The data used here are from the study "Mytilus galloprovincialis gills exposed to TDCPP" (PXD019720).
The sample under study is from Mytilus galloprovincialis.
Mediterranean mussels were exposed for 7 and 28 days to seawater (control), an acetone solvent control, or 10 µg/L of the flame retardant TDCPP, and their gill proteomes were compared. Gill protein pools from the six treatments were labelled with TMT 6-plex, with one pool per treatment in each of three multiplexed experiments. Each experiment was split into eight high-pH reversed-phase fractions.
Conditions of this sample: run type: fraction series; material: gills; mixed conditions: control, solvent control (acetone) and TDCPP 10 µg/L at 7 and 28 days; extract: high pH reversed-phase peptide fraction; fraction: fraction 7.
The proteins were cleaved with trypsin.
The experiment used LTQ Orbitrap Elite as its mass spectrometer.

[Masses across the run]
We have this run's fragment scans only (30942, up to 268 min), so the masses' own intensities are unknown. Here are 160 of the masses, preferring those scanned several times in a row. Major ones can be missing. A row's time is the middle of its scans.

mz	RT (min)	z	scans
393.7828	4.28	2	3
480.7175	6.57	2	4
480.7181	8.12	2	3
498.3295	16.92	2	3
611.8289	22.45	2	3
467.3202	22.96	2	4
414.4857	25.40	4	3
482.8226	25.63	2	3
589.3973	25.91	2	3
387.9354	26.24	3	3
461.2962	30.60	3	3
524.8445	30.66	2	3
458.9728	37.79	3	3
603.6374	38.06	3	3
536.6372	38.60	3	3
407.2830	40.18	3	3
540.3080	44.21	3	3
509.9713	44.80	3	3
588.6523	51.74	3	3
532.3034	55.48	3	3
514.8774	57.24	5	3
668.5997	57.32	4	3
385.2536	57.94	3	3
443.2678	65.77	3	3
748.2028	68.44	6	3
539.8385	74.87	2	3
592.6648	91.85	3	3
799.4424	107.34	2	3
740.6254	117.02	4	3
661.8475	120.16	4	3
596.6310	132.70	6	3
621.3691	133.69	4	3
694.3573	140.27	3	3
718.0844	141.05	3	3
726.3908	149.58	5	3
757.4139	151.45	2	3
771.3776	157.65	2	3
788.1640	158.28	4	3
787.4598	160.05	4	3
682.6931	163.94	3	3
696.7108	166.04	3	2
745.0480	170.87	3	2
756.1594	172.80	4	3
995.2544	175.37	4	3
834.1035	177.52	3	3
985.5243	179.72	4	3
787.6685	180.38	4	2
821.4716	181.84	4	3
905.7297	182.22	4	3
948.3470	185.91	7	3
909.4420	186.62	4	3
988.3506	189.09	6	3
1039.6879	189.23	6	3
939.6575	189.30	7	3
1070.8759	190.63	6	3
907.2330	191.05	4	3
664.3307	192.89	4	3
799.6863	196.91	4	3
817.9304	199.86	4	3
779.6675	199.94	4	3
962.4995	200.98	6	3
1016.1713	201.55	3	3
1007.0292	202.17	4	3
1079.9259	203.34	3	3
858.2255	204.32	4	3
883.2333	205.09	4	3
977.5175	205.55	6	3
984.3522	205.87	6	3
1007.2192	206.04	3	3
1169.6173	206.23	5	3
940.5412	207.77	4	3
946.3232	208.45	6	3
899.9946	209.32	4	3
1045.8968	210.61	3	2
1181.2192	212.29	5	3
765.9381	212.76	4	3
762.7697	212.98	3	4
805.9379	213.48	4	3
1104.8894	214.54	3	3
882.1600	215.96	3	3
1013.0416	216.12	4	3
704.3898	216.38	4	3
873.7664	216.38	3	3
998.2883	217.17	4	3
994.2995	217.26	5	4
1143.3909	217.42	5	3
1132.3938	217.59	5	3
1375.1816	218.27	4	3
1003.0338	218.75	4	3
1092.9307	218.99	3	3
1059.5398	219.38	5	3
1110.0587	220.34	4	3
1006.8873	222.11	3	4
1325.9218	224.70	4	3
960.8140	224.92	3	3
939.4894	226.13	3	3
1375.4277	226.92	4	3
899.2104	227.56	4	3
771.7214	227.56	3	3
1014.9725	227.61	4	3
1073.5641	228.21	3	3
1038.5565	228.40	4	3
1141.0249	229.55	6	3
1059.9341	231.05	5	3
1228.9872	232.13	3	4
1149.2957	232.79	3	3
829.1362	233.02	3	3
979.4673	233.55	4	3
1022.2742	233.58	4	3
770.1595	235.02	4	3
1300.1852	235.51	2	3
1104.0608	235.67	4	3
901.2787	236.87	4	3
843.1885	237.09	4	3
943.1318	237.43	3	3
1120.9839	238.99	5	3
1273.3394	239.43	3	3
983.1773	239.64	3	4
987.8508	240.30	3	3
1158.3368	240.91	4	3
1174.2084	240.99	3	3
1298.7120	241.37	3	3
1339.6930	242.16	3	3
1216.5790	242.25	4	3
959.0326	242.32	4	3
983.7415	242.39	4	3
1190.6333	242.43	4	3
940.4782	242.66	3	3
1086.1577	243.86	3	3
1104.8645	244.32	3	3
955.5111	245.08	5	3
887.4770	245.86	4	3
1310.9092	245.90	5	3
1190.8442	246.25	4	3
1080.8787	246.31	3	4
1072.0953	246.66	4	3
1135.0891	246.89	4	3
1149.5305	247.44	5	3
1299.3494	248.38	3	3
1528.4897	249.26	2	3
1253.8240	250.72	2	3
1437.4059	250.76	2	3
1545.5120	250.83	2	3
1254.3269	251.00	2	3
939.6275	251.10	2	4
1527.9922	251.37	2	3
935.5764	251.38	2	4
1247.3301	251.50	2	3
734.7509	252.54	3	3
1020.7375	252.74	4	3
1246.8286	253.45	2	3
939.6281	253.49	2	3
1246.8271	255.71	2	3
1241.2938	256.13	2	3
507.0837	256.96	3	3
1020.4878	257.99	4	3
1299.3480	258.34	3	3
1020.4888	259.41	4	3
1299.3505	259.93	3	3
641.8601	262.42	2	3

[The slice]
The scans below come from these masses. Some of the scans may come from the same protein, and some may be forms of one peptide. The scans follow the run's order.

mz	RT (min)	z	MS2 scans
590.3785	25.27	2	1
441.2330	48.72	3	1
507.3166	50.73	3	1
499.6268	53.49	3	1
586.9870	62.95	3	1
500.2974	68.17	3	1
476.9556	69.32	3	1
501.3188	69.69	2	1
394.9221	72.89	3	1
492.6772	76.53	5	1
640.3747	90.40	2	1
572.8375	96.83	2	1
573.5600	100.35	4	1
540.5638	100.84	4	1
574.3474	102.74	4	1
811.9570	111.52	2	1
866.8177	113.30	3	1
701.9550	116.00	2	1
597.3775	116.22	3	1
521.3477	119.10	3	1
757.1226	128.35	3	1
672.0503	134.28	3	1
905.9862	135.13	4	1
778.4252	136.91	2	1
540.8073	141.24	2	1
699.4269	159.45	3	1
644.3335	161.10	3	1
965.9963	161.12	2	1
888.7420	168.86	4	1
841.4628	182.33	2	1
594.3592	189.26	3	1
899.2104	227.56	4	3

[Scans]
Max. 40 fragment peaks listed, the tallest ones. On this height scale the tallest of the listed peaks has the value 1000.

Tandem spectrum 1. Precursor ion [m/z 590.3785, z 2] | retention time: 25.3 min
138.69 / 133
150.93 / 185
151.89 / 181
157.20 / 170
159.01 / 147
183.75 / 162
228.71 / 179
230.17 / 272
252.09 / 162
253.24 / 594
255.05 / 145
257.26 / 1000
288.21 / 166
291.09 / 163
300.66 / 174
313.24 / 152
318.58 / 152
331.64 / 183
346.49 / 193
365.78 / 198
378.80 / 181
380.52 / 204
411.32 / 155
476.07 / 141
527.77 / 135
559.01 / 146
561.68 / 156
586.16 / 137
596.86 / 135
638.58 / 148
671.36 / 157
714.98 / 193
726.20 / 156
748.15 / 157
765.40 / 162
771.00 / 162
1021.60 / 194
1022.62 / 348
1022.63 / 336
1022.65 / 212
Ions assigned: nothing assigned
Match: not identified

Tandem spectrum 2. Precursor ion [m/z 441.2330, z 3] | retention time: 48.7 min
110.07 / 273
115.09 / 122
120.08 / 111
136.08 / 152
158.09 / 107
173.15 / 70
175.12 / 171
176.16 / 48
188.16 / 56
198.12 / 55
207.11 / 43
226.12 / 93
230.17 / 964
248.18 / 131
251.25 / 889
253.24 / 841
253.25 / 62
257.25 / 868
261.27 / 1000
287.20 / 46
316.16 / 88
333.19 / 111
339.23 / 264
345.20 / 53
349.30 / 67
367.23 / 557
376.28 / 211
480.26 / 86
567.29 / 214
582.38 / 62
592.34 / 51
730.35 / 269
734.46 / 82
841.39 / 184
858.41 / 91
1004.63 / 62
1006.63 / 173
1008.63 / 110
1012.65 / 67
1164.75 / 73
Ions assigned: 110.07 -> Imm-H | 120.08 -> Imm-F | 136.08 -> Imm-Y | 158.09 -> y1-NH3 | 175.12 -> y1 | 230.17 -> cleaved tag | 316.16 -> y3-NH3 | 333.19 -> y3 | 339.23 -> a1 | 367.23 -> b1 | 480.26 -> y4 | 567.29 -> y5 | 592.34 -> b3 | 730.35 -> y6 | 841.39 -> y7-NH3 | 858.41 -> y7
Match: (+229.16)-HPQYSFGTR, confident
Source protein: Outer dense fiber protein 3 (MGAL_10B080979, A0A8B6DGA0)

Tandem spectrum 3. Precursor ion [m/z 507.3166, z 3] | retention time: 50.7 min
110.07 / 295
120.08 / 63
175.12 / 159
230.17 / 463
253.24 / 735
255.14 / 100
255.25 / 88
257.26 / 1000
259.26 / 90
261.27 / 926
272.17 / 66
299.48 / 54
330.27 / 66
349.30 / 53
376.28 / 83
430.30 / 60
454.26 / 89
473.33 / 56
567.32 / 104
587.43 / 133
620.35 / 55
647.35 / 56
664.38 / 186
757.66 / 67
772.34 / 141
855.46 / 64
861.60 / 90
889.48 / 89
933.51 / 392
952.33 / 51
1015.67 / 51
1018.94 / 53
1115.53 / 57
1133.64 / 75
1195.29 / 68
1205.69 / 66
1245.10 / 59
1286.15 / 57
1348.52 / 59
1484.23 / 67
Ions assigned: 175.12 -> y1 | 230.17 -> cleaved tag | 255.14 -> y2-NH3 | 272.17 -> y2 | 567.32 -> y5 | 587.43 -> b1 | 647.35 -> y6-NH3 | 664.38 -> y6 | 933.51 -> y9
Match: (+229.16)-K(+229.16)PATPPPTPR, confident
Source protein: Uncharacterized protein (MGAL_10B014470, A0A8B6FYI0)

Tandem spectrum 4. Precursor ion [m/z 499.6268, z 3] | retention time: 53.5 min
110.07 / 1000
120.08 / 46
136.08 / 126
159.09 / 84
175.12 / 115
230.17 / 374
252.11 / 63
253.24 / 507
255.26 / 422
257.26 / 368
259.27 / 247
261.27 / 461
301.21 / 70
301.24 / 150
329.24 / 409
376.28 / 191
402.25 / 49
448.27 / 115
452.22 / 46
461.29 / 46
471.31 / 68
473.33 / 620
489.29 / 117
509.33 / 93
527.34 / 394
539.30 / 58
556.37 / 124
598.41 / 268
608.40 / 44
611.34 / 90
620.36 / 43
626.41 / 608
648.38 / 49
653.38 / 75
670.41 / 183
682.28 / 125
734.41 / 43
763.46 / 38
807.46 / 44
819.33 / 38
Ions assigned: 110.07 -> Imm-H | 230.17 -> cleaved tag | 252.11 -> internal HN | 301.24 -> a1 | 329.24 -> b1 | 376.28 -> y1 | 473.33 -> y2 | 509.33 -> b3-H2O | 527.34 -> b3 | 556.37 -> y3-CH4SO | 598.41 -> a4 | 608.40 -> b4-H2O | 620.36 -> y3 | 626.41 -> b4 | 670.41 -> y4-CH4SO | 734.41 -> y4 | 763.46 -> b5
Match: (+229.16)-VPTVHNM(+15.99)PK(+229.16), confident
Source protein: CCHC-type domain-containing protein (MGAL_10B058923, A0A8B6CJR7)
Looks chimeric with: (+229.16)-ATSWHDDYNR, charge 3, m/z 498.57; its peaks: 175.12 -> y1 | 402.25 -> b2 | 452.22 -> y3 | 489.29 -> b3 | 682.28 -> y5 | 819.33 -> y6

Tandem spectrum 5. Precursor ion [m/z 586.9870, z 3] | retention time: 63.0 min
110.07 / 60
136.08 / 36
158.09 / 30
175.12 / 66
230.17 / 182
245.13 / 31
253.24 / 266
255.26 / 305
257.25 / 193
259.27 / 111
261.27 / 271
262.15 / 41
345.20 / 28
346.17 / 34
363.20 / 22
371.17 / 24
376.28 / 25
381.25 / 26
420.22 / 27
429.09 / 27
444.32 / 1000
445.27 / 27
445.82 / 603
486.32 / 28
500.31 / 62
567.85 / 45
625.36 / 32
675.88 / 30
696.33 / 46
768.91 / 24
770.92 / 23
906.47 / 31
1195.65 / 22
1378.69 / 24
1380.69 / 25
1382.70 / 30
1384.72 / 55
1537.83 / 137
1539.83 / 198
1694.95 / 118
Ions assigned: 136.08 -> Imm-Y | 158.09 -> y1-NH3 | 175.12 -> y1 | 230.17 -> cleaved tag | 245.13 -> y2-NH3 | 262.15 -> y2 | 345.20 -> b1 | 346.17 -> y3-NH3 | 363.20 -> y3 | 500.31 -> b5 2+ | 625.36 -> b7 2+ | 696.33 -> y6-CH4SO | 906.47 -> y8-CH4SO
Match: (+229.16)-DK(+229.16)SPLYSM(+15.99)TSR, probable
Source protein: Outer dense fiber protein 3 (MGAL_10B080979, A0A8B6DGA0)

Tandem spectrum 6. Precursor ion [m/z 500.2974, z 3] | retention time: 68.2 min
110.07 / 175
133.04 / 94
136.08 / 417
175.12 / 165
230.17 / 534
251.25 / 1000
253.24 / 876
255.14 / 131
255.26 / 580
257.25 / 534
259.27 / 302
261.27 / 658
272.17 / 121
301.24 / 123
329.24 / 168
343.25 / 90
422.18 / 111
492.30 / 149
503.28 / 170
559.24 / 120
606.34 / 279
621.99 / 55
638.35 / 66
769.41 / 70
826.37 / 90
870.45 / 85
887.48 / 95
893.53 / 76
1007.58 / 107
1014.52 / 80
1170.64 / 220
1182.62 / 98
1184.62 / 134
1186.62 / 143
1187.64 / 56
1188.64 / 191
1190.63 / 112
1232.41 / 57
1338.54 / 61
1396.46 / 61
Ions assigned: 136.08 -> Imm-Y | 175.12 -> y1 | 230.17 -> cleaved tag | 255.14 -> y2-NH3 | 272.17 -> y2 | 301.24 -> a1 | 329.24 -> b1 | 492.30 -> b2 | 606.34 -> b3 | 769.41 -> b4 | 870.45 -> b5 | 893.53 -> y5 | 1007.58 -> y6 | 1170.64 -> y7
Match: (+229.16)-VYNYTK(+229.16)PR, confident
Source protein: Outer dense fiber protein 3 (MGAL_10B080979, A0A8B6DGA0)

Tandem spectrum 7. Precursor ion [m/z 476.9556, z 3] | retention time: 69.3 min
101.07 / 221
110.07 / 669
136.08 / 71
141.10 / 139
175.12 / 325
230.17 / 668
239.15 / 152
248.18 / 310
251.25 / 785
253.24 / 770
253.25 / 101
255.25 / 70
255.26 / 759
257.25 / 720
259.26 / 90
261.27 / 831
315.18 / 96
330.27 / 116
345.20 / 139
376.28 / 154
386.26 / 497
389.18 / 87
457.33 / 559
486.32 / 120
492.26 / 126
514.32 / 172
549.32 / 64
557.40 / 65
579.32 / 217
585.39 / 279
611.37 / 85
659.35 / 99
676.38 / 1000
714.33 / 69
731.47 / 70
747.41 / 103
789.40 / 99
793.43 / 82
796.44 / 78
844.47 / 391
Ions assigned: 101.07 -> Imm-Q | 175.12 -> y1 | 230.17 -> cleaved tag | 389.18 -> internal PSFG | 457.33 -> b2 | 557.40 -> a3 | 579.32 -> y5 | 585.39 -> b3 | 659.35 -> y6-NH3 | 676.38 -> y6 | 747.41 -> y7 | 844.47 -> y8
Match: VK(+229.16)QPAPSFGIR, confident
Source protein: Outer dense fiber protein 3 (MGAL_10B080979, A0A8B6DGA0)

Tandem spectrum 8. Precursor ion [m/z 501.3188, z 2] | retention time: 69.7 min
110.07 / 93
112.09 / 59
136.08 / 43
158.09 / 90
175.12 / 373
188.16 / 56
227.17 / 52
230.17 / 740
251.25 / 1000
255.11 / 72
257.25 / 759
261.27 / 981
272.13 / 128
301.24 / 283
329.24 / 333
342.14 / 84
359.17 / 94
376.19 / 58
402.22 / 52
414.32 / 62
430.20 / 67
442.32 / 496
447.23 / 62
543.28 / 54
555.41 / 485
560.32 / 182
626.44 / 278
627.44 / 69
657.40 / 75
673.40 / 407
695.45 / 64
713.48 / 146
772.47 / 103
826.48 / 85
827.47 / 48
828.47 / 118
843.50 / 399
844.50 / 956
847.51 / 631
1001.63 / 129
Ions assigned: 112.09 -> Imm-R-NH3 | 158.09 -> y1-NH3 | 175.12 -> y1 | 230.17 -> cleaved tag | 272.13 -> y2-NH3 | 301.24 -> a1 | 329.24 -> b1 | 359.17 -> y3-NH3 | 376.19 -> y3 | 414.32 -> a2 | 430.20 -> y4-NH3 | 442.32 -> b2 | 447.23 -> y4 | 555.41 -> b3 | 560.32 -> y5 | 626.44 -> b4 | 673.40 -> y6 | 713.48 -> b5 | 1001.63 -> prec
Match: (+229.16)-VILASNR, confident
Source protein: Protein transport protein SEC61 subunit alpha (MGAL_10B021873, A0A8B6CQ13)

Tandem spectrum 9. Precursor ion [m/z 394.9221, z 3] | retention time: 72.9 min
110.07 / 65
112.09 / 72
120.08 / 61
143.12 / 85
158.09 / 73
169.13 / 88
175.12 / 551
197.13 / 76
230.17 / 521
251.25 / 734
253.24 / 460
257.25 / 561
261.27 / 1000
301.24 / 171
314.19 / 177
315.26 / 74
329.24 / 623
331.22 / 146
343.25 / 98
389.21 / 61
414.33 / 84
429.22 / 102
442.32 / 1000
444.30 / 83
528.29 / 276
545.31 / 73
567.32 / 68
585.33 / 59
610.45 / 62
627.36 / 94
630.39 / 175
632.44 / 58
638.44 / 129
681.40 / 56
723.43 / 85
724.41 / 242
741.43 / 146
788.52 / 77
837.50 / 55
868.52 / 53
Ions assigned: 112.09 -> Imm-R-NH3 | 158.09 -> y1-NH3 | 169.13 -> internal PV-CO | 175.12 -> y1 | 197.13 -> internal PV | 230.17 -> cleaved tag | 301.24 -> a1 | 314.19 -> y2-NH3 | 329.24 -> b1 | 331.22 -> y2 | 414.33 -> a2 | 429.22 -> y3-NH3 | 442.32 -> b2 | 528.29 -> y4-NH3 | 545.31 -> y4 | 567.32 -> internal PVVDR | 610.45 -> a4 | 627.36 -> y5-NH3 | 638.44 -> b4 | 723.43 -> y6-H2O | 724.41 -> y6-NH3 | 741.43 -> y6 | 837.50 -> y7-NH3
Match: (+229.16)-VIPVVDRR, confident
Source protein: TIR domain-containing protein (MGAL_10B091692, A0A8B6CRQ5)

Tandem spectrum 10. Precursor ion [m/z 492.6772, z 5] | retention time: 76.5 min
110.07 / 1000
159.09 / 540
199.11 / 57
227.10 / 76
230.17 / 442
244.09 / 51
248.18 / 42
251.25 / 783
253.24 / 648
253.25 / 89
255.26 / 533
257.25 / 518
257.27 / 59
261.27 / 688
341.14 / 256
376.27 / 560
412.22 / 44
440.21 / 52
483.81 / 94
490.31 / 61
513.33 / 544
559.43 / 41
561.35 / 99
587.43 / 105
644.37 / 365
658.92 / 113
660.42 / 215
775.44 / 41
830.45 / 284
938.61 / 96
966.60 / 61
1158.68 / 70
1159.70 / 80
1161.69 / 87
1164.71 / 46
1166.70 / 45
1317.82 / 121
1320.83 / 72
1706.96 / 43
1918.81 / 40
Ions assigned: 110.07 -> Imm-H | 159.09 -> Imm-W | 230.17 -> cleaved tag | 341.14 -> internal PEN | 376.27 -> y1 | 440.21 -> internal PENV | 483.81 -> b6 2+ | 513.33 -> y2 | 559.43 -> a1 | 587.43 -> b1 | 644.37 -> y3 | 830.45 -> y4 | 938.61 -> a6 | 966.60 -> b6
Match: (+229.16)-K(+229.16)PGPGAHSPENVWMHK(+229.16), probable
Source protein: Outer dense fiber protein 3 (MGAL_10B080979, A0A8B6DGA0)

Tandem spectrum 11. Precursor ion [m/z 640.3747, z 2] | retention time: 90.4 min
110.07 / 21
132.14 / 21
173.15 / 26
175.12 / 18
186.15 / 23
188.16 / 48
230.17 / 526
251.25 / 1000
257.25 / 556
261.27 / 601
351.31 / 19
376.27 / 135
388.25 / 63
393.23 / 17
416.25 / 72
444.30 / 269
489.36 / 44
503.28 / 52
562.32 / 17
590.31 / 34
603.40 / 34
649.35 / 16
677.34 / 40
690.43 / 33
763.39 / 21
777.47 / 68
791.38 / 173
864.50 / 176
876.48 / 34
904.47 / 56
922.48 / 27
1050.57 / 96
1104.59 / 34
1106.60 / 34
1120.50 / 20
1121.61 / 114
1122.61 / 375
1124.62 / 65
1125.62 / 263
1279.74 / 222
Ions assigned: 230.17 -> cleaved tag | 376.27 -> y1 | 388.25 -> a1 | 416.25 -> b1 | 489.36 -> y2 | 503.28 -> b2 | 562.32 -> a3 | 590.31 -> b3 | 603.40 -> y3 | 649.35 -> a4 | 677.34 -> b4 | 690.43 -> y4 | 763.39 -> a5 | 777.47 -> y5 | 791.38 -> b5 | 864.50 -> y6 | 876.48 -> a6 | 904.47 -> b6 | 1279.74 -> prec
Match: (+229.16)-WSSSNIK(+229.16), confident
Source protein: Uncharacterized protein (MGAL_10B057428, A0A8B6DPA5)

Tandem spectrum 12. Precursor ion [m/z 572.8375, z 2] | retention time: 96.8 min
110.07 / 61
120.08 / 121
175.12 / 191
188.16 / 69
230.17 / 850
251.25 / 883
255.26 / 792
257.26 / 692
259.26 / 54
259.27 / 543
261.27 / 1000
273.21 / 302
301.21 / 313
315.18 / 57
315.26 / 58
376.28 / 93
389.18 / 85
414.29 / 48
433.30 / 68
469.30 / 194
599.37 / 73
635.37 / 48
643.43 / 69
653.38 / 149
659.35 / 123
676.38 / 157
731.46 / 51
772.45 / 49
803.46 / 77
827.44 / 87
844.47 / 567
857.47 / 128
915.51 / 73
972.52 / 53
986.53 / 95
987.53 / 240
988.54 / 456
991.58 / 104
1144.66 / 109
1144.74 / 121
Ions assigned: 120.08 -> Imm-F | 175.12 -> y1 | 230.17 -> cleaved tag | 273.21 -> a1 | 301.21 -> b1 | 389.18 -> internal PSFG | 469.30 -> b3 | 635.37 -> b5-H2O | 653.38 -> b5 | 659.35 -> y6-NH3 | 676.38 -> y6 | 827.44 -> y8-NH3 | 844.47 -> y8 | 857.47 -> b7 | 1144.66 -> prec
Match: (+229.16)-APAPSFGIR, confident
Source protein: a variant or close relative of Outer dense fiber protein 3 (MGAL_10B080979, A0A8B6DGA0)

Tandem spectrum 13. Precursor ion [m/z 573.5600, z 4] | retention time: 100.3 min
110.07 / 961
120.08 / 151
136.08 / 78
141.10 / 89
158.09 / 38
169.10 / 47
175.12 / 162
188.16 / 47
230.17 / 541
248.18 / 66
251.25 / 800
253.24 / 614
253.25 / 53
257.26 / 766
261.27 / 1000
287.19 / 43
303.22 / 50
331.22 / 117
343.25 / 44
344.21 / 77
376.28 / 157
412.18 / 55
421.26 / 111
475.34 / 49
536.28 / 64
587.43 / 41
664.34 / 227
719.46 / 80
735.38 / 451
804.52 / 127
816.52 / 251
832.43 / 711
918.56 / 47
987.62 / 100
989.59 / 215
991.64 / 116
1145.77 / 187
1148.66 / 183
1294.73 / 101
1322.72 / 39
Ions assigned: 110.07 -> Imm-H | 120.08 -> Imm-F | 158.09 -> y1-NH3 | 175.12 -> y1 | 230.17 -> cleaved tag | 412.18 -> internal PAQD | 421.26 -> y3 | 536.28 -> y4 | 587.43 -> b1 | 664.34 -> y5 | 735.38 -> y6 | 832.43 -> y7
Match: (+229.16)-K(+229.16)LGFEDSSHPAQDFVR, confident
Source protein: Engulfment and cell motility protein 1 (MGAL_10B041568, A0A8B6HTE6)

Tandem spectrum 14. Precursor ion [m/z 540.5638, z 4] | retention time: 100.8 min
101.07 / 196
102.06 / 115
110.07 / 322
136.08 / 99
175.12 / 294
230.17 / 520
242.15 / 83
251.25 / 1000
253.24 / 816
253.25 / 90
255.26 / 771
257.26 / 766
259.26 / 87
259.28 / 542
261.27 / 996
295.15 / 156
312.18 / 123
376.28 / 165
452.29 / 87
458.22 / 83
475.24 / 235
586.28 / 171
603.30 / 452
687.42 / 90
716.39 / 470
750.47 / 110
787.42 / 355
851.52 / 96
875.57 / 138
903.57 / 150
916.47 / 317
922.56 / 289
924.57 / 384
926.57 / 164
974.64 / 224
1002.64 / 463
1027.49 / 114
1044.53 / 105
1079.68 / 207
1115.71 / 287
Ions assigned: 101.07 -> Imm-Q | 102.06 -> Imm-E | 110.07 -> Imm-H | 136.08 -> Imm-Y | 175.12 -> y1 | 230.17 -> cleaved tag | 295.15 -> y2-NH3 | 312.18 -> y2 | 452.29 -> b5 2+ | 458.22 -> y3-NH3 | 475.24 -> y3 | 586.28 -> y4-NH3 | 603.30 -> y4 | 716.39 -> y5 | 787.42 -> y6 | 875.57 -> a5 | 903.57 -> b5 | 916.47 -> y7 | 974.64 -> a6 | 1002.64 -> b6 | 1027.49 -> y8-NH3 | 1044.53 -> y8
Match: (+229.16)-K(+229.16)TGGTVLQEALQYHR, confident
Source protein: Receptor-interacting serine/threonine-protein kinase 5 (MGAL_10B022199, A0A8B6D3Z5)

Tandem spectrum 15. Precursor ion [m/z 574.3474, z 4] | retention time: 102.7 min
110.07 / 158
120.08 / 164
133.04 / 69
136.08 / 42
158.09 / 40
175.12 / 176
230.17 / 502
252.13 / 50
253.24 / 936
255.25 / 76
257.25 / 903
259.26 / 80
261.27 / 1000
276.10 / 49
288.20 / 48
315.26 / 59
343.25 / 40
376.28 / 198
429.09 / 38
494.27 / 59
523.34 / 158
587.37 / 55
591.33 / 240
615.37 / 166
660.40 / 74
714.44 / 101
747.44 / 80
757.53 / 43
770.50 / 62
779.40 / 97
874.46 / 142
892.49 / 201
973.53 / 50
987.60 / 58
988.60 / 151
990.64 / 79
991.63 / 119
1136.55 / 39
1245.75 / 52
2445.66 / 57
Ions assigned: 120.08 -> Imm-F | 158.09 -> y1-NH3 | 175.12 -> y1 | 230.17 -> cleaved tag | 494.27 -> y4 | 591.33 -> y5 | 779.40 -> y7 | 892.49 -> y8 | 1136.55 -> y10
Match: (+229.16)-K(+229.16)LTK(+229.16)EDISTPTAFR, probable
Source protein: Wiskott-Aldrich syndrome protein (MGAL_10B032976, A0A8B6BI43)
Looks chimeric with: (+229.16)-GALGSVC(+57.02)VSHFK(+229.16), charge 3, m/z 573.99; its peaks: 376.28 -> y1 | 523.34 -> y2 | 615.37 -> b5 | 660.40 -> y3 | 714.44 -> b6 | 747.44 -> y4 | 874.46 -> b7 | 973.53 -> b8

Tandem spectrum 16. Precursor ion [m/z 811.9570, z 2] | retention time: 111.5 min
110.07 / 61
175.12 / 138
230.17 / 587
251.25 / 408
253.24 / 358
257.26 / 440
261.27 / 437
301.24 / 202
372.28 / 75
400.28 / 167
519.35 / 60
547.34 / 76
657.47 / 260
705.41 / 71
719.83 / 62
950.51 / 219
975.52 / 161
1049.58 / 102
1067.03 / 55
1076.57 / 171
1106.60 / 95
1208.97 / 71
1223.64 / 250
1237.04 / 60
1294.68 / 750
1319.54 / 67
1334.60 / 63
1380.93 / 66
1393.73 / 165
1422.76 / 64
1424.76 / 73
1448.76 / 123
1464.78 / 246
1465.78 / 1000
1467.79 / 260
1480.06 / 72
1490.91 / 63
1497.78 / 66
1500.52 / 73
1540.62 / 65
Ions assigned: 175.12 -> y1 | 230.17 -> cleaved tag | 301.24 -> a1 | 372.28 -> a2 | 400.28 -> b2 | 519.35 -> a3 | 547.34 -> b3 | 705.41 -> b5 | 950.51 -> b8 | 975.52 -> y10 | 1049.58 -> b9 | 1076.57 -> y11 | 1106.60 -> b10 | 1223.64 -> y12 | 1294.68 -> y13
Match: (+229.16)-VAFTGSTGVGQTLR, confident
Source protein: Aldehyde dehydrogenase (NAD+) (MGAL_10B059249, A0A8B6EPI5)

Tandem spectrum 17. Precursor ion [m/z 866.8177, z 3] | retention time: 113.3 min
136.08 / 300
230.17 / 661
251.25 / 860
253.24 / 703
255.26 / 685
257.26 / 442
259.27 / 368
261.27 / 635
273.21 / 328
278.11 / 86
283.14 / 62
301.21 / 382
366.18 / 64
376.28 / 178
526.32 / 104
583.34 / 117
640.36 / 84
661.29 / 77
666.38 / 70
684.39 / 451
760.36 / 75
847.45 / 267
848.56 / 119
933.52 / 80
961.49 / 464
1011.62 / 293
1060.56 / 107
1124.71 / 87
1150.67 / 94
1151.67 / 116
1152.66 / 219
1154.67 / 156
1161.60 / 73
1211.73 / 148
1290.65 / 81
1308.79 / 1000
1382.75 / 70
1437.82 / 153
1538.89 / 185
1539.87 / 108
Ions assigned: 136.08 -> Imm-Y | 230.17 -> cleaved tag | 273.21 -> a1 | 278.11 -> internal YN | 283.14 -> internal PGAG | 301.21 -> b1 | 376.28 -> y1 | 526.32 -> b4 | 583.34 -> b5 | 666.38 -> b6-H2O | 684.39 -> b6 | 847.45 -> b7 | 848.56 -> y3 | 961.49 -> b8 | 1011.62 -> y4 | 1060.56 -> b9 | 1124.71 -> y5 | 1161.60 -> b10 | 1211.73 -> y6 | 1290.65 -> b11 | 1308.79 -> y7 | 1437.82 -> y8 | 1538.89 -> y9
Match: (+229.16)-APGAGTYNVTEPSIYK(+229.16)DK(+229.16), confident
Source protein: Outer dense fiber protein 3 (MGAL_10B080979, A0A8B6DGA0)

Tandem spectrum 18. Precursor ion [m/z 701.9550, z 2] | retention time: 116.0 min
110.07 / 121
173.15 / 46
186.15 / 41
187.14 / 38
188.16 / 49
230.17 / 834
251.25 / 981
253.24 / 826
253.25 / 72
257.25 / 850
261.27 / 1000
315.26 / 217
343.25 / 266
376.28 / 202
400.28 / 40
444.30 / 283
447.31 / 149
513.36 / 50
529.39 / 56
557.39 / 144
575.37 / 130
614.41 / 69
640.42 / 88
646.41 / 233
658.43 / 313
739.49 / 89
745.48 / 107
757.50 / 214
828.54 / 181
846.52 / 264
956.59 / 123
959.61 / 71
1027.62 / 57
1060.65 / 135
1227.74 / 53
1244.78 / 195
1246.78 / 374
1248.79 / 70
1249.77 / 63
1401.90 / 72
Ions assigned: 230.17 -> cleaved tag | 315.26 -> a1 | 343.25 -> b1 | 376.28 -> y1 | 444.30 -> b2 | 447.31 -> y2 | 529.39 -> a3 | 557.39 -> b3 | 575.37 -> y3 | 640.42 -> b4-H2O | 646.41 -> y4 | 658.43 -> b4 | 739.49 -> b5-H2O | 745.48 -> y5 | 757.50 -> b5 | 828.54 -> b6 | 846.52 -> y6 | 956.59 -> b7 | 959.61 -> y7 | 1060.65 -> y8
Match: (+229.16)-LTITVAQAK(+229.16), confident
Source protein: Toll interacting protein (W5XU87)

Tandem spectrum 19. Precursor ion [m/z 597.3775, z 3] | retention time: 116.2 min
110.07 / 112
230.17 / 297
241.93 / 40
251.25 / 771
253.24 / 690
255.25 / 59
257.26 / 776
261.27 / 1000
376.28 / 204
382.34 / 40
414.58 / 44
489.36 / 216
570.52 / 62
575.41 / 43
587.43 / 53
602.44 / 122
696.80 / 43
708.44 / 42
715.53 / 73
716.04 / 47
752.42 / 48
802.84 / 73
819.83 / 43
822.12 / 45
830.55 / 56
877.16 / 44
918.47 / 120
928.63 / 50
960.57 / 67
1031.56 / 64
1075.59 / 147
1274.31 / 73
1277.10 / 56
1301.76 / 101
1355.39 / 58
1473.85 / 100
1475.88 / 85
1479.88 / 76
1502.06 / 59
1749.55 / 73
Ions assigned: 230.17 -> cleaved tag | 376.28 -> y1 | 489.36 -> y2 | 587.43 -> b1 | 602.44 -> y3 | 715.53 -> y4 | 830.55 -> y5 | 960.57 -> b4 | 1075.59 -> b5 | 1301.76 -> b7
Match: (+229.16)-K(+229.16)C(+57.02)VNDLLLK(+229.16), confident
Source protein: Uncharacterized protein (MGAL_10B051169, A0A8B6CNN3)

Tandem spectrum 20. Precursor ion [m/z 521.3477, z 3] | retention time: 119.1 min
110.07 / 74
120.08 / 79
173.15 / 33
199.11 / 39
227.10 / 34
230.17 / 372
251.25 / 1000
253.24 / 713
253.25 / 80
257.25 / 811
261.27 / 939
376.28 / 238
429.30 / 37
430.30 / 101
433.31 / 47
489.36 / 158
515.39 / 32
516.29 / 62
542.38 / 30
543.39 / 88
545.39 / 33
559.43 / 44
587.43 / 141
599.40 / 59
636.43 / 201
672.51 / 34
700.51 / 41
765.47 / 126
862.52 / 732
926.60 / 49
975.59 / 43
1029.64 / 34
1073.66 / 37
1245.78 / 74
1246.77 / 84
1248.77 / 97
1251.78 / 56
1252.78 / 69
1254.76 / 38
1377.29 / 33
Ions assigned: 120.08 -> Imm-F | 230.17 -> cleaved tag | 376.28 -> y1 | 489.36 -> y2 | 559.43 -> a1 | 587.43 -> b1 | 636.43 -> y3 | 672.51 -> a2 | 700.51 -> b2 | 765.47 -> y4 | 862.52 -> y5 | 926.60 -> b4 | 975.59 -> y6 | 1073.66 -> b5
Match: (+229.16)-K(+229.16)IPEFLK(+229.16), confident
Source protein: Receptor-interacting serine/threonine-protein kinase 5 (MGAL_10B022199, A0A8B6D3Z5)

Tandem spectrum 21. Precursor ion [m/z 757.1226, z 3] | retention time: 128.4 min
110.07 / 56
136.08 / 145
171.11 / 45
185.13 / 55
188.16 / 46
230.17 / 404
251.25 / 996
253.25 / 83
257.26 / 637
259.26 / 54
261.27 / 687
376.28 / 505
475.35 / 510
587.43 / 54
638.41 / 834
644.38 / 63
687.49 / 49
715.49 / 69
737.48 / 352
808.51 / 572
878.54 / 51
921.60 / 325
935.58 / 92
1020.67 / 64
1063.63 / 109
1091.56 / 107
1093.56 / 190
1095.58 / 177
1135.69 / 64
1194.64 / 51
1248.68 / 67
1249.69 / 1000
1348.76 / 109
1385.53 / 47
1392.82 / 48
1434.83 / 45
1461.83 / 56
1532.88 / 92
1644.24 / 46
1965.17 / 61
Ions assigned: 136.08 -> Imm-Y | 171.11 -> internal AV | 185.13 -> internal LA | 230.17 -> cleaved tag | 376.28 -> y1 | 475.35 -> y2 | 587.43 -> b1 | 638.41 -> y3 | 687.49 -> a2 | 715.49 -> b2 | 737.48 -> y4 | 808.51 -> y5 | 878.54 -> b3 | 921.60 -> y6 | 935.58 -> b4 | 1020.67 -> y7 | 1063.63 -> b5 | 1135.69 -> y8 | 1249.69 -> b7 | 1348.76 -> b8 | 1461.83 -> b9 | 1532.88 -> b10
Match: (+229.16)-K(+229.16)QYGQADVLAVYVK(+229.16), confident
Source protein: Uncharacterized protein (MGAL_10B057428, A0A8B6DPA5)

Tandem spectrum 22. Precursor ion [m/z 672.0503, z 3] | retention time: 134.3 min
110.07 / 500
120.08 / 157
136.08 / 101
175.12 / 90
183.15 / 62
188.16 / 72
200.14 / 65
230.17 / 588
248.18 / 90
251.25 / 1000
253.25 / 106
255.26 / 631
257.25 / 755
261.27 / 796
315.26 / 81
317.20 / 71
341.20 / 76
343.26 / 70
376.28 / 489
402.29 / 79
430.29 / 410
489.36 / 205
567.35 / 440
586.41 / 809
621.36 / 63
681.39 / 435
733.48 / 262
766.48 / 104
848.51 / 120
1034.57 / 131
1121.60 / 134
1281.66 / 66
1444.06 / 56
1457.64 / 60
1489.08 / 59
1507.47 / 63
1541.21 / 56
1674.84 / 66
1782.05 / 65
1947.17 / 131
Ions assigned: 110.07 -> Imm-H | 120.08 -> Imm-F | 230.17 -> cleaved tag | 317.20 -> b1 | 341.20 -> b4 2+ | 376.28 -> y1 | 402.29 -> a2 | 430.29 -> b2 | 489.36 -> y2 | 567.35 -> b3 | 586.41 -> y3 | 681.39 -> b4 | 733.48 -> y4 | 848.51 -> y5 | 1034.57 -> y7 | 1121.60 -> y8 | 1281.66 -> b10
Match: (+229.16)-SLHNIVSGEDFPLK(+229.16), confident
Source protein: TIR domain-containing protein (MGAL_10B091692, A0A8B6CRQ5)

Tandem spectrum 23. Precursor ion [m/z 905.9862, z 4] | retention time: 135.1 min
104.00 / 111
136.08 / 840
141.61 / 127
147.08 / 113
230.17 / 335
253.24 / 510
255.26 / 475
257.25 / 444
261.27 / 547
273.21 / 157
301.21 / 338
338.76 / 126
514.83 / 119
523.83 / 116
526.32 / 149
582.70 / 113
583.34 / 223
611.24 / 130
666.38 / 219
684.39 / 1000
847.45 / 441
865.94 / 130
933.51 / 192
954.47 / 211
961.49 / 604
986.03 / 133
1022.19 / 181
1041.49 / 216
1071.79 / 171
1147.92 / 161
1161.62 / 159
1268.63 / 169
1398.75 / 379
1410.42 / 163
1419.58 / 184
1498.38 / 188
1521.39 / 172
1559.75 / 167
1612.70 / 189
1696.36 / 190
Against scan 17, this peptide measures about 1022.48 Da heavier. Recurring here: scan 17's b1, b4, b5, b6, b7, b8 and b10. Shifted by that mass: scan 17's y1 to 1398.75 (y10 here).
Ions assigned: 136.08 -> Imm-Y | 230.17 -> cleaved tag | 273.21 -> a1 | 301.21 -> b1 | 526.32 -> b4 | 583.34 -> b5 | 666.38 -> b6-H2O | 684.39 -> b6 | 847.45 -> b7 | 954.47 -> y8 | 961.49 -> b8 | 1041.49 -> y9 | 1161.62 -> b10 | 1398.75 -> y10
Match: (+229.16)-APGAGTYNVTEPSIYK(+229.16)DK(+229.16)SPLYSMTSR, probable
Source protein: Outer dense fiber protein 3 (MGAL_10B080979, A0A8B6DGA0)

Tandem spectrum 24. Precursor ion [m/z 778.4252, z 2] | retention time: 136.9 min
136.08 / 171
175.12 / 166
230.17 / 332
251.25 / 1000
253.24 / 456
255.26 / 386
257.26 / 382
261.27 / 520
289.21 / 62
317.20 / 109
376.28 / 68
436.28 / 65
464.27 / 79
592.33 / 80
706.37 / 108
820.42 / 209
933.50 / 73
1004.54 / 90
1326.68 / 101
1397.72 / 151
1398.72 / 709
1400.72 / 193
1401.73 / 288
Ions assigned: 136.08 -> Imm-Y | 175.12 -> y1 | 230.17 -> cleaved tag | 289.21 -> a1 | 317.20 -> b1 | 436.28 -> a2 | 464.27 -> b2 | 592.33 -> b3 | 706.37 -> b4 | 820.42 -> b5 | 933.50 -> b6 | 1004.54 -> b7
Match: (+229.16)-SFQNNLATYLR, confident
Source protein: 6-phosphofructokinase (MGAL_10B043406, A0A8B6H991)

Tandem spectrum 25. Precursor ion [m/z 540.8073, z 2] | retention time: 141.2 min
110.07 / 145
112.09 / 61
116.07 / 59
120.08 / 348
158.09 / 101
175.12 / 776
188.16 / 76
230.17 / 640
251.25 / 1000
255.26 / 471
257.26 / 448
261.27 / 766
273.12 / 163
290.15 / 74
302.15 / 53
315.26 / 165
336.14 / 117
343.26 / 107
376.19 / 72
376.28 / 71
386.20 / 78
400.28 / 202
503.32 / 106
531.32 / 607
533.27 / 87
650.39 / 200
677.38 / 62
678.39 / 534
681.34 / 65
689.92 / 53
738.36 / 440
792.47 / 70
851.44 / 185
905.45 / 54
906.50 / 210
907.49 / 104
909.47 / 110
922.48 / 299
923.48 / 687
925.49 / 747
Ions assigned: 112.09 -> Imm-R-NH3 | 120.08 -> Imm-F | 158.09 -> y1-NH3 | 175.12 -> y1 | 230.17 -> cleaved tag | 273.12 -> y2-NH3 | 290.15 -> y2 | 315.26 -> a1 | 336.14 -> internal GMF | 343.26 -> b1 | 376.19 -> internal FLD | 386.20 -> y3-NH3 | 400.28 -> b2 | 503.32 -> a3 | 531.32 -> b3 | 533.27 -> y4-NH3 | 650.39 -> a4 | 678.39 -> b4 | 681.34 -> y5 | 738.36 -> y6 | 906.50 -> b6
Match: (+229.16)-IGMFLDR, confident
Source protein: Cilia- and flagella-associated protein 91 (MGAL_10B051576, A0A8B6EW69)

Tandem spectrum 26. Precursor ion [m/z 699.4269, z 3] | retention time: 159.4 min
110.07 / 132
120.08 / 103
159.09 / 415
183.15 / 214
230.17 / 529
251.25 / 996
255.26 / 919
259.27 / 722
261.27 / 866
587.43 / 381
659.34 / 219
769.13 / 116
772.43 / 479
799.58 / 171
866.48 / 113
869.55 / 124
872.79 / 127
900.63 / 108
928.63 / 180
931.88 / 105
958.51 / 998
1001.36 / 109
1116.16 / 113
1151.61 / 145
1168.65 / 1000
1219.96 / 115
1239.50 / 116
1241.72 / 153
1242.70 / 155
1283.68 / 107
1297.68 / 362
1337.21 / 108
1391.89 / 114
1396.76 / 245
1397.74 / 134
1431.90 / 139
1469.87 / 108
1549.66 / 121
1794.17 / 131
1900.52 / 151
Ions assigned: 159.09 -> Imm-W | 230.17 -> cleaved tag | 587.43 -> b1 | 659.34 -> y5 | 772.43 -> y6 | 799.58 -> b3 | 900.63 -> a4 | 928.63 -> b4 | 958.51 -> y7 | 1151.61 -> y9-NH3 | 1168.65 -> y9 | 1297.68 -> y10 | 1396.76 -> y11
Match: (+229.16)-K(+229.16)IVEPIWLQELNR, confident
Source protein: VWFA domain-containing protein (MGAL_10B006586, A0A8B6GEK1)

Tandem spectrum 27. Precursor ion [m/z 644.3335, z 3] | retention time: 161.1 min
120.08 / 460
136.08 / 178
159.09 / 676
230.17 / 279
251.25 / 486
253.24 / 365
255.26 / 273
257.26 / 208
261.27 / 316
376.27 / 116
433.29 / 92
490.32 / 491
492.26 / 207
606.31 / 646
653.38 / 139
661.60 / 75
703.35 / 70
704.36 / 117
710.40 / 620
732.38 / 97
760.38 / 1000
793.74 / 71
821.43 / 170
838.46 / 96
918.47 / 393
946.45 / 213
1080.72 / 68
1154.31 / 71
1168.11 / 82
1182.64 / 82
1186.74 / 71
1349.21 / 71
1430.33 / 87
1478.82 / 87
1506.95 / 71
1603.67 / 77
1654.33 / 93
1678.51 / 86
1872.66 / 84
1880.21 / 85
Ions assigned: 120.08 -> Imm-F | 136.08 -> Imm-Y | 159.09 -> Imm-W | 230.17 -> cleaved tag | 376.27 -> y1 | 433.29 -> y2 | 490.32 -> y3 | 492.26 -> b2 | 606.31 -> b3 | 653.38 -> y4 | 703.35 -> b4 | 710.40 -> y5 | 732.38 -> a5 | 760.38 -> b5 | 821.43 -> y6-NH3 | 838.46 -> y6 | 918.47 -> a6 | 946.45 -> b6
Match: (+229.16)-FDNPGWFQGYGGK(+229.16), confident
Source protein: CCHC-type domain-containing protein (MGAL_10B058923, A0A8B6CJR7)

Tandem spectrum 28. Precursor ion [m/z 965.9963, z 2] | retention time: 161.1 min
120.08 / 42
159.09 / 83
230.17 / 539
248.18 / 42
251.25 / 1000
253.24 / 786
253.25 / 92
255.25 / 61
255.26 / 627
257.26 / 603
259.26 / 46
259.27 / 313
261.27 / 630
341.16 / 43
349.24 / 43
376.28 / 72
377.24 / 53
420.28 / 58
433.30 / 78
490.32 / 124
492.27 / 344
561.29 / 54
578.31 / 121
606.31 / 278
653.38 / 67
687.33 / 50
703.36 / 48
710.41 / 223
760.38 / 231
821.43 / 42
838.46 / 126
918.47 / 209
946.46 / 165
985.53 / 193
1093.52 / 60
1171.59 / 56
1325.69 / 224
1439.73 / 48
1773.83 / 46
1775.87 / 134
The same neutral mass as scan 27, in a different charge state and at about the same time. Recurring here: that scan's b5, b6, y1, y2, y3, y4, y5 and y6.
Ions assigned: 120.08 -> Imm-F | 159.09 -> Imm-W | 230.17 -> cleaved tag | 341.16 -> internal PGW | 349.24 -> a1 | 376.28 -> y1 | 377.24 -> b1 | 433.30 -> y2 | 490.32 -> y3 | 492.27 -> b2 | 578.31 -> a3 | 606.31 -> b3 | 653.38 -> y4 | 703.36 -> b4 | 710.41 -> y5 | 760.38 -> b5 | 821.43 -> y6-NH3 | 838.46 -> y6 | 918.47 -> a6 | 946.46 -> b6 | 985.53 -> y7 | 1093.52 -> b7 | 1325.69 -> y10 | 1439.73 -> y11
Match: (+229.16)-FDNPGWFQGYGGK(+229.16), confident
Source protein: CCHC-type domain-containing protein (MGAL_10B058923, A0A8B6CJR7)

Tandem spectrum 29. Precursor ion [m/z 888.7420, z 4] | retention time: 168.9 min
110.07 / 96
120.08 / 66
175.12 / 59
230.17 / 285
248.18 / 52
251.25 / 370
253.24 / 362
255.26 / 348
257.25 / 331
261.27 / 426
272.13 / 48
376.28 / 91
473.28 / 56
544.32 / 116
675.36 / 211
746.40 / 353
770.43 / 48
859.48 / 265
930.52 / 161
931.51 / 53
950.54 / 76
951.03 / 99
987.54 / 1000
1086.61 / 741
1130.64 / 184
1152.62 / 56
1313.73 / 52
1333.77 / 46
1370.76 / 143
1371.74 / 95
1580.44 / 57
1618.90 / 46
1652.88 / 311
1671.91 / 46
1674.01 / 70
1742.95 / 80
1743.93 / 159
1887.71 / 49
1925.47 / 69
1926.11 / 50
Ions assigned: 175.12 -> y1 | 230.17 -> cleaved tag | 272.13 -> y2-NH3 | 473.28 -> y4 | 544.32 -> y5 | 675.36 -> y6 | 746.40 -> y7 | 859.48 -> y8 | 930.52 -> y9 | 950.54 -> b11 2+ | 987.54 -> y10 | 1086.61 -> y11 | 1130.64 -> b6 | 1313.73 -> y14 | 1370.76 -> y15 | 1652.88 -> y18
Match: (+229.16)-AVEK(+229.16)EDK(+229.16)PEADPGQGGGIVGALAMALANR, probable
Source protein: Wiskott-Aldrich syndrome protein (MGAL_10B032976, A0A8B6BI43)

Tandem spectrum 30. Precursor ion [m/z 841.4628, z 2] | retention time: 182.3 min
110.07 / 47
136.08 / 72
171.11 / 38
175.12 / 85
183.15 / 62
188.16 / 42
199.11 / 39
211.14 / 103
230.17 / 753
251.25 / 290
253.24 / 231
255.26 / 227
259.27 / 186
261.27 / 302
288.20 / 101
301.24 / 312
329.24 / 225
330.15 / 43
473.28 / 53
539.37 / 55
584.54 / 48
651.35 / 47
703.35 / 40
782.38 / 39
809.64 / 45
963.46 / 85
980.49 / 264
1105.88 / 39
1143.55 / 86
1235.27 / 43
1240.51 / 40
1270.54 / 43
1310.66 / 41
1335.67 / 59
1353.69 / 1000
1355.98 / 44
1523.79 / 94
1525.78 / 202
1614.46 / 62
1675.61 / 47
Ions assigned: 136.08 -> Imm-Y | 171.11 -> internal PT-CO | 175.12 -> y1 | 183.15 -> internal PL-CO | 199.11 -> internal PT | 211.14 -> internal PL | 230.17 -> cleaved tag | 288.20 -> y2 | 301.24 -> a1 | 329.24 -> b1 | 330.15 -> internal PTM | 539.37 -> b3 | 651.35 -> y5 | 703.35 -> internal PLYPTM | 782.38 -> y6 | 963.46 -> y8-NH3 | 980.49 -> y8 | 1143.55 -> y9 | 1335.67 -> y11-H2O | 1353.69 -> y11
Match: (+229.16)-VPLYPTMFSELR, confident
Source protein: Cilia- and flagella-associated protein 91 (MGAL_10B051576, A0A8B6EW69)

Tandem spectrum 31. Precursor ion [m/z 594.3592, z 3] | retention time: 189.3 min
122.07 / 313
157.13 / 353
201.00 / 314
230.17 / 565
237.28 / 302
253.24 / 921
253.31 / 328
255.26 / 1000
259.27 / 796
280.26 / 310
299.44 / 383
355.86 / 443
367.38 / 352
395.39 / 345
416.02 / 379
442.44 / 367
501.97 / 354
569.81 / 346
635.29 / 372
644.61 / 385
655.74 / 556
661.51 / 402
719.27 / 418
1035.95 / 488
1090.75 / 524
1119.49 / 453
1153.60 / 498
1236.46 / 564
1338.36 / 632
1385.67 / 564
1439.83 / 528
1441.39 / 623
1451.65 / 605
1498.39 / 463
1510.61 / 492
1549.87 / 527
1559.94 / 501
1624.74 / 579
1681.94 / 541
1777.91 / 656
Ions assigned: nothing assigned
Match: no confident match

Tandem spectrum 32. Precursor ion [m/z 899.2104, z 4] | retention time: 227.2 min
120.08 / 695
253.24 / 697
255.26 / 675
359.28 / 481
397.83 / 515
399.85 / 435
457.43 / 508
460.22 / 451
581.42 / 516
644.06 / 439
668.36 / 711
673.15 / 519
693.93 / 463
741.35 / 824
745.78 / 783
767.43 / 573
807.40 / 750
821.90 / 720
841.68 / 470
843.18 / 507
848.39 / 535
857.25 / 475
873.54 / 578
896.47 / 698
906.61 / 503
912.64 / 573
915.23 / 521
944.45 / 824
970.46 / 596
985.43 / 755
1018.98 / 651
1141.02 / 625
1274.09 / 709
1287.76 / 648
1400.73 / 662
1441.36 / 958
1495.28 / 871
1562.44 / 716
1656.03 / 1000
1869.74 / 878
Ions assigned: 120.08 -> Imm-F | 668.36 -> b4 | 767.43 -> b5 | 807.40 -> y7 | 896.47 -> b6 | 944.45 -> y8
Match: (+229.16)-GFAYVEFEDLDSLK(+229.16)EALTYHGALFEDR, possible
Source protein: Eukaryotic translation initiation factor 4H (MGAL_10B006595, A0A8B6C3A0), if the peptide is right

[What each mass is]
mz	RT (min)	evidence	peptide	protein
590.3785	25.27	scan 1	unlabelled	-
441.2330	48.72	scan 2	(+229.16)-HPQYSFGTR	Outer dense fiber protein 3 (A0A8B6DGA0)
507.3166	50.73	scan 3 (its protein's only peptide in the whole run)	(+229.16)-K(+229.16)PATPPPTPR	Uncharacterized protein (A0A8B6FYI0) (rests on one peptide)
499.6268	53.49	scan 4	(+229.16)-VPTVHNM(+15.99)PK(+229.16)	CCHC-type domain-containing protein (A0A8B6CJR7)
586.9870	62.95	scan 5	(+229.16)-DK(+229.16)SPLYSM(+15.99)TSR	Outer dense fiber protein 3 (A0A8B6DGA0)
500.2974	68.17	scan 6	(+229.16)-VYNYTK(+229.16)PR	Outer dense fiber protein 3 (A0A8B6DGA0)
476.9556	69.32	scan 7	VK(+229.16)QPAPSFGIR	Outer dense fiber protein 3 (A0A8B6DGA0)
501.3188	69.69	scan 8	(+229.16)-VILASNR	Protein transport protein SEC61 subunit alpha (A0A8B6CQ13)
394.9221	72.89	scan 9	(+229.16)-VIPVVDRR	TIR domain-containing protein (A0A8B6CRQ5)
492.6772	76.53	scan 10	(+229.16)-K(+229.16)PGPGAHSPENVWMHK(+229.16)	Outer dense fiber protein 3 (A0A8B6DGA0)
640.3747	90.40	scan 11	(+229.16)-WSSSNIK(+229.16)	Uncharacterized protein (A0A8B6DPA5)
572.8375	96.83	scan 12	(+229.16)-APAPSFGIR	a variant or close relative of Outer dense fiber protein 3 (A0A8B6DGA0)
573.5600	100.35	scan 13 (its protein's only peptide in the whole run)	(+229.16)-K(+229.16)LGFEDSSHPAQDFVR	Engulfment and cell motility protein 1 (A0A8B6HTE6) (rests on one peptide)
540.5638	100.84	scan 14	(+229.16)-K(+229.16)TGGTVLQEALQYHR	Receptor-interacting serine/threonine-protein kinase 5 (A0A8B6D3Z5)
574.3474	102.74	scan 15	(+229.16)-K(+229.16)LTK(+229.16)EDISTPTAFR	Wiskott-Aldrich syndrome protein (A0A8B6BI43)
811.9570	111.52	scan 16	(+229.16)-VAFTGSTGVGQTLR	Aldehyde dehydrogenase (NAD+) (A0A8B6EPI5)
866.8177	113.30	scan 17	(+229.16)-APGAGTYNVTEPSIYK(+229.16)DK(+229.16)	Outer dense fiber protein 3 (A0A8B6DGA0)
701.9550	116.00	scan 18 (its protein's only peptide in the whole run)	(+229.16)-LTITVAQAK(+229.16)	Toll interacting protein (W5XU87) (rests on one peptide)
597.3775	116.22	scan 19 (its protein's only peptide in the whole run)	(+229.16)-K(+229.16)C(+57.02)VNDLLLK(+229.16)	Uncharacterized protein (A0A8B6CNN3) (rests on one peptide)
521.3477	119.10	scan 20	(+229.16)-K(+229.16)IPEFLK(+229.16)	Receptor-interacting serine/threonine-protein kinase 5 (A0A8B6D3Z5)
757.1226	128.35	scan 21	(+229.16)-K(+229.16)QYGQADVLAVYVK(+229.16)	Uncharacterized protein (A0A8B6DPA5)
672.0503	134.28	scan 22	(+229.16)-SLHNIVSGEDFPLK(+229.16)	TIR domain-containing protein (A0A8B6CRQ5)
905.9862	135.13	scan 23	(+229.16)-APGAGTYNVTEPSIYK(+229.16)DK(+229.16)SPLYSMTSR	Outer dense fiber protein 3 (A0A8B6DGA0)
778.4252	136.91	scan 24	(+229.16)-SFQNNLATYLR	6-phosphofructokinase (A0A8B6H991)
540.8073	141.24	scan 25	(+229.16)-IGMFLDR	Cilia- and flagella-associated protein 91 (A0A8B6EW69)
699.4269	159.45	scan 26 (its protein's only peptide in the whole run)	(+229.16)-K(+229.16)IVEPIWLQELNR	VWFA domain-containing protein (A0A8B6GEK1) (rests on one peptide)
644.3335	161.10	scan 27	(+229.16)-FDNPGWFQGYGGK(+229.16)	CCHC-type domain-containing protein (A0A8B6CJR7)
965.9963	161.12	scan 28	(+229.16)-FDNPGWFQGYGGK(+229.16)	CCHC-type domain-containing protein (A0A8B6CJR7)
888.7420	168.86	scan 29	(+229.16)-AVEK(+229.16)EDK(+229.16)PEADPGQGGGIVGALAMALANR	Wiskott-Aldrich syndrome protein (A0A8B6BI43)
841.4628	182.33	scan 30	(+229.16)-VPLYPTMFSELR	Cilia- and flagella-associated protein 91 (A0A8B6EW69)
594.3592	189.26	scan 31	unlabelled	-
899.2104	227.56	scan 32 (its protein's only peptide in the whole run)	(+229.16)-GFAYVEFEDLDSLK(+229.16)EALTYHGALFEDR (uncertain)	Eukaryotic translation initiation factor 4H (A0A8B6C3A0), if the peptide is right (rests on one peptide)

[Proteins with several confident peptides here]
- Scans 2, 5, 6, 7, 10, 12, 17 and 23: 8 peptides of Outer dense fiber protein 3 (MGAL_10B080979, A0A8B6DGA0) or of its close relatives.
- Scans 4, 27 and 28: 2 peptides of CCHC-type domain-containing protein (MGAL_10B058923, A0A8B6CJR7). These scans cover residues 493-505 and 522-530 of its 563 residues.
- Scans 9 and 22: 2 peptides of TIR domain-containing protein (MGAL_10B091692, A0A8B6CRQ5). These scans cover residues 449-456 and 483-496 of its 678 residues.
- Scans 11 and 21: 2 peptides of Uncharacterized protein (MGAL_10B057428, A0A8B6DPA5). These scans cover residues 90-96 and 216-229 of its 231 residues.
- Scans 14 and 20: 2 peptides of Receptor-interacting serine/threonine-protein kinase 5 (MGAL_10B022199, A0A8B6D3Z5). These scans cover residues 61-75 and 618-624 of its 965 residues.
- Scans 15 and 29: 2 peptides of Wiskott-Aldrich syndrome protein (MGAL_10B032976, A0A8B6BI43). These scans cover residues 223-236 and 587-615 of its 640 residues.
- Scans 25 and 30: 2 peptides of Cilia- and flagella-associated protein 91 (MGAL_10B051576, A0A8B6EW69). These scans cover residues 52-63 and 363-369 of its 735 residues.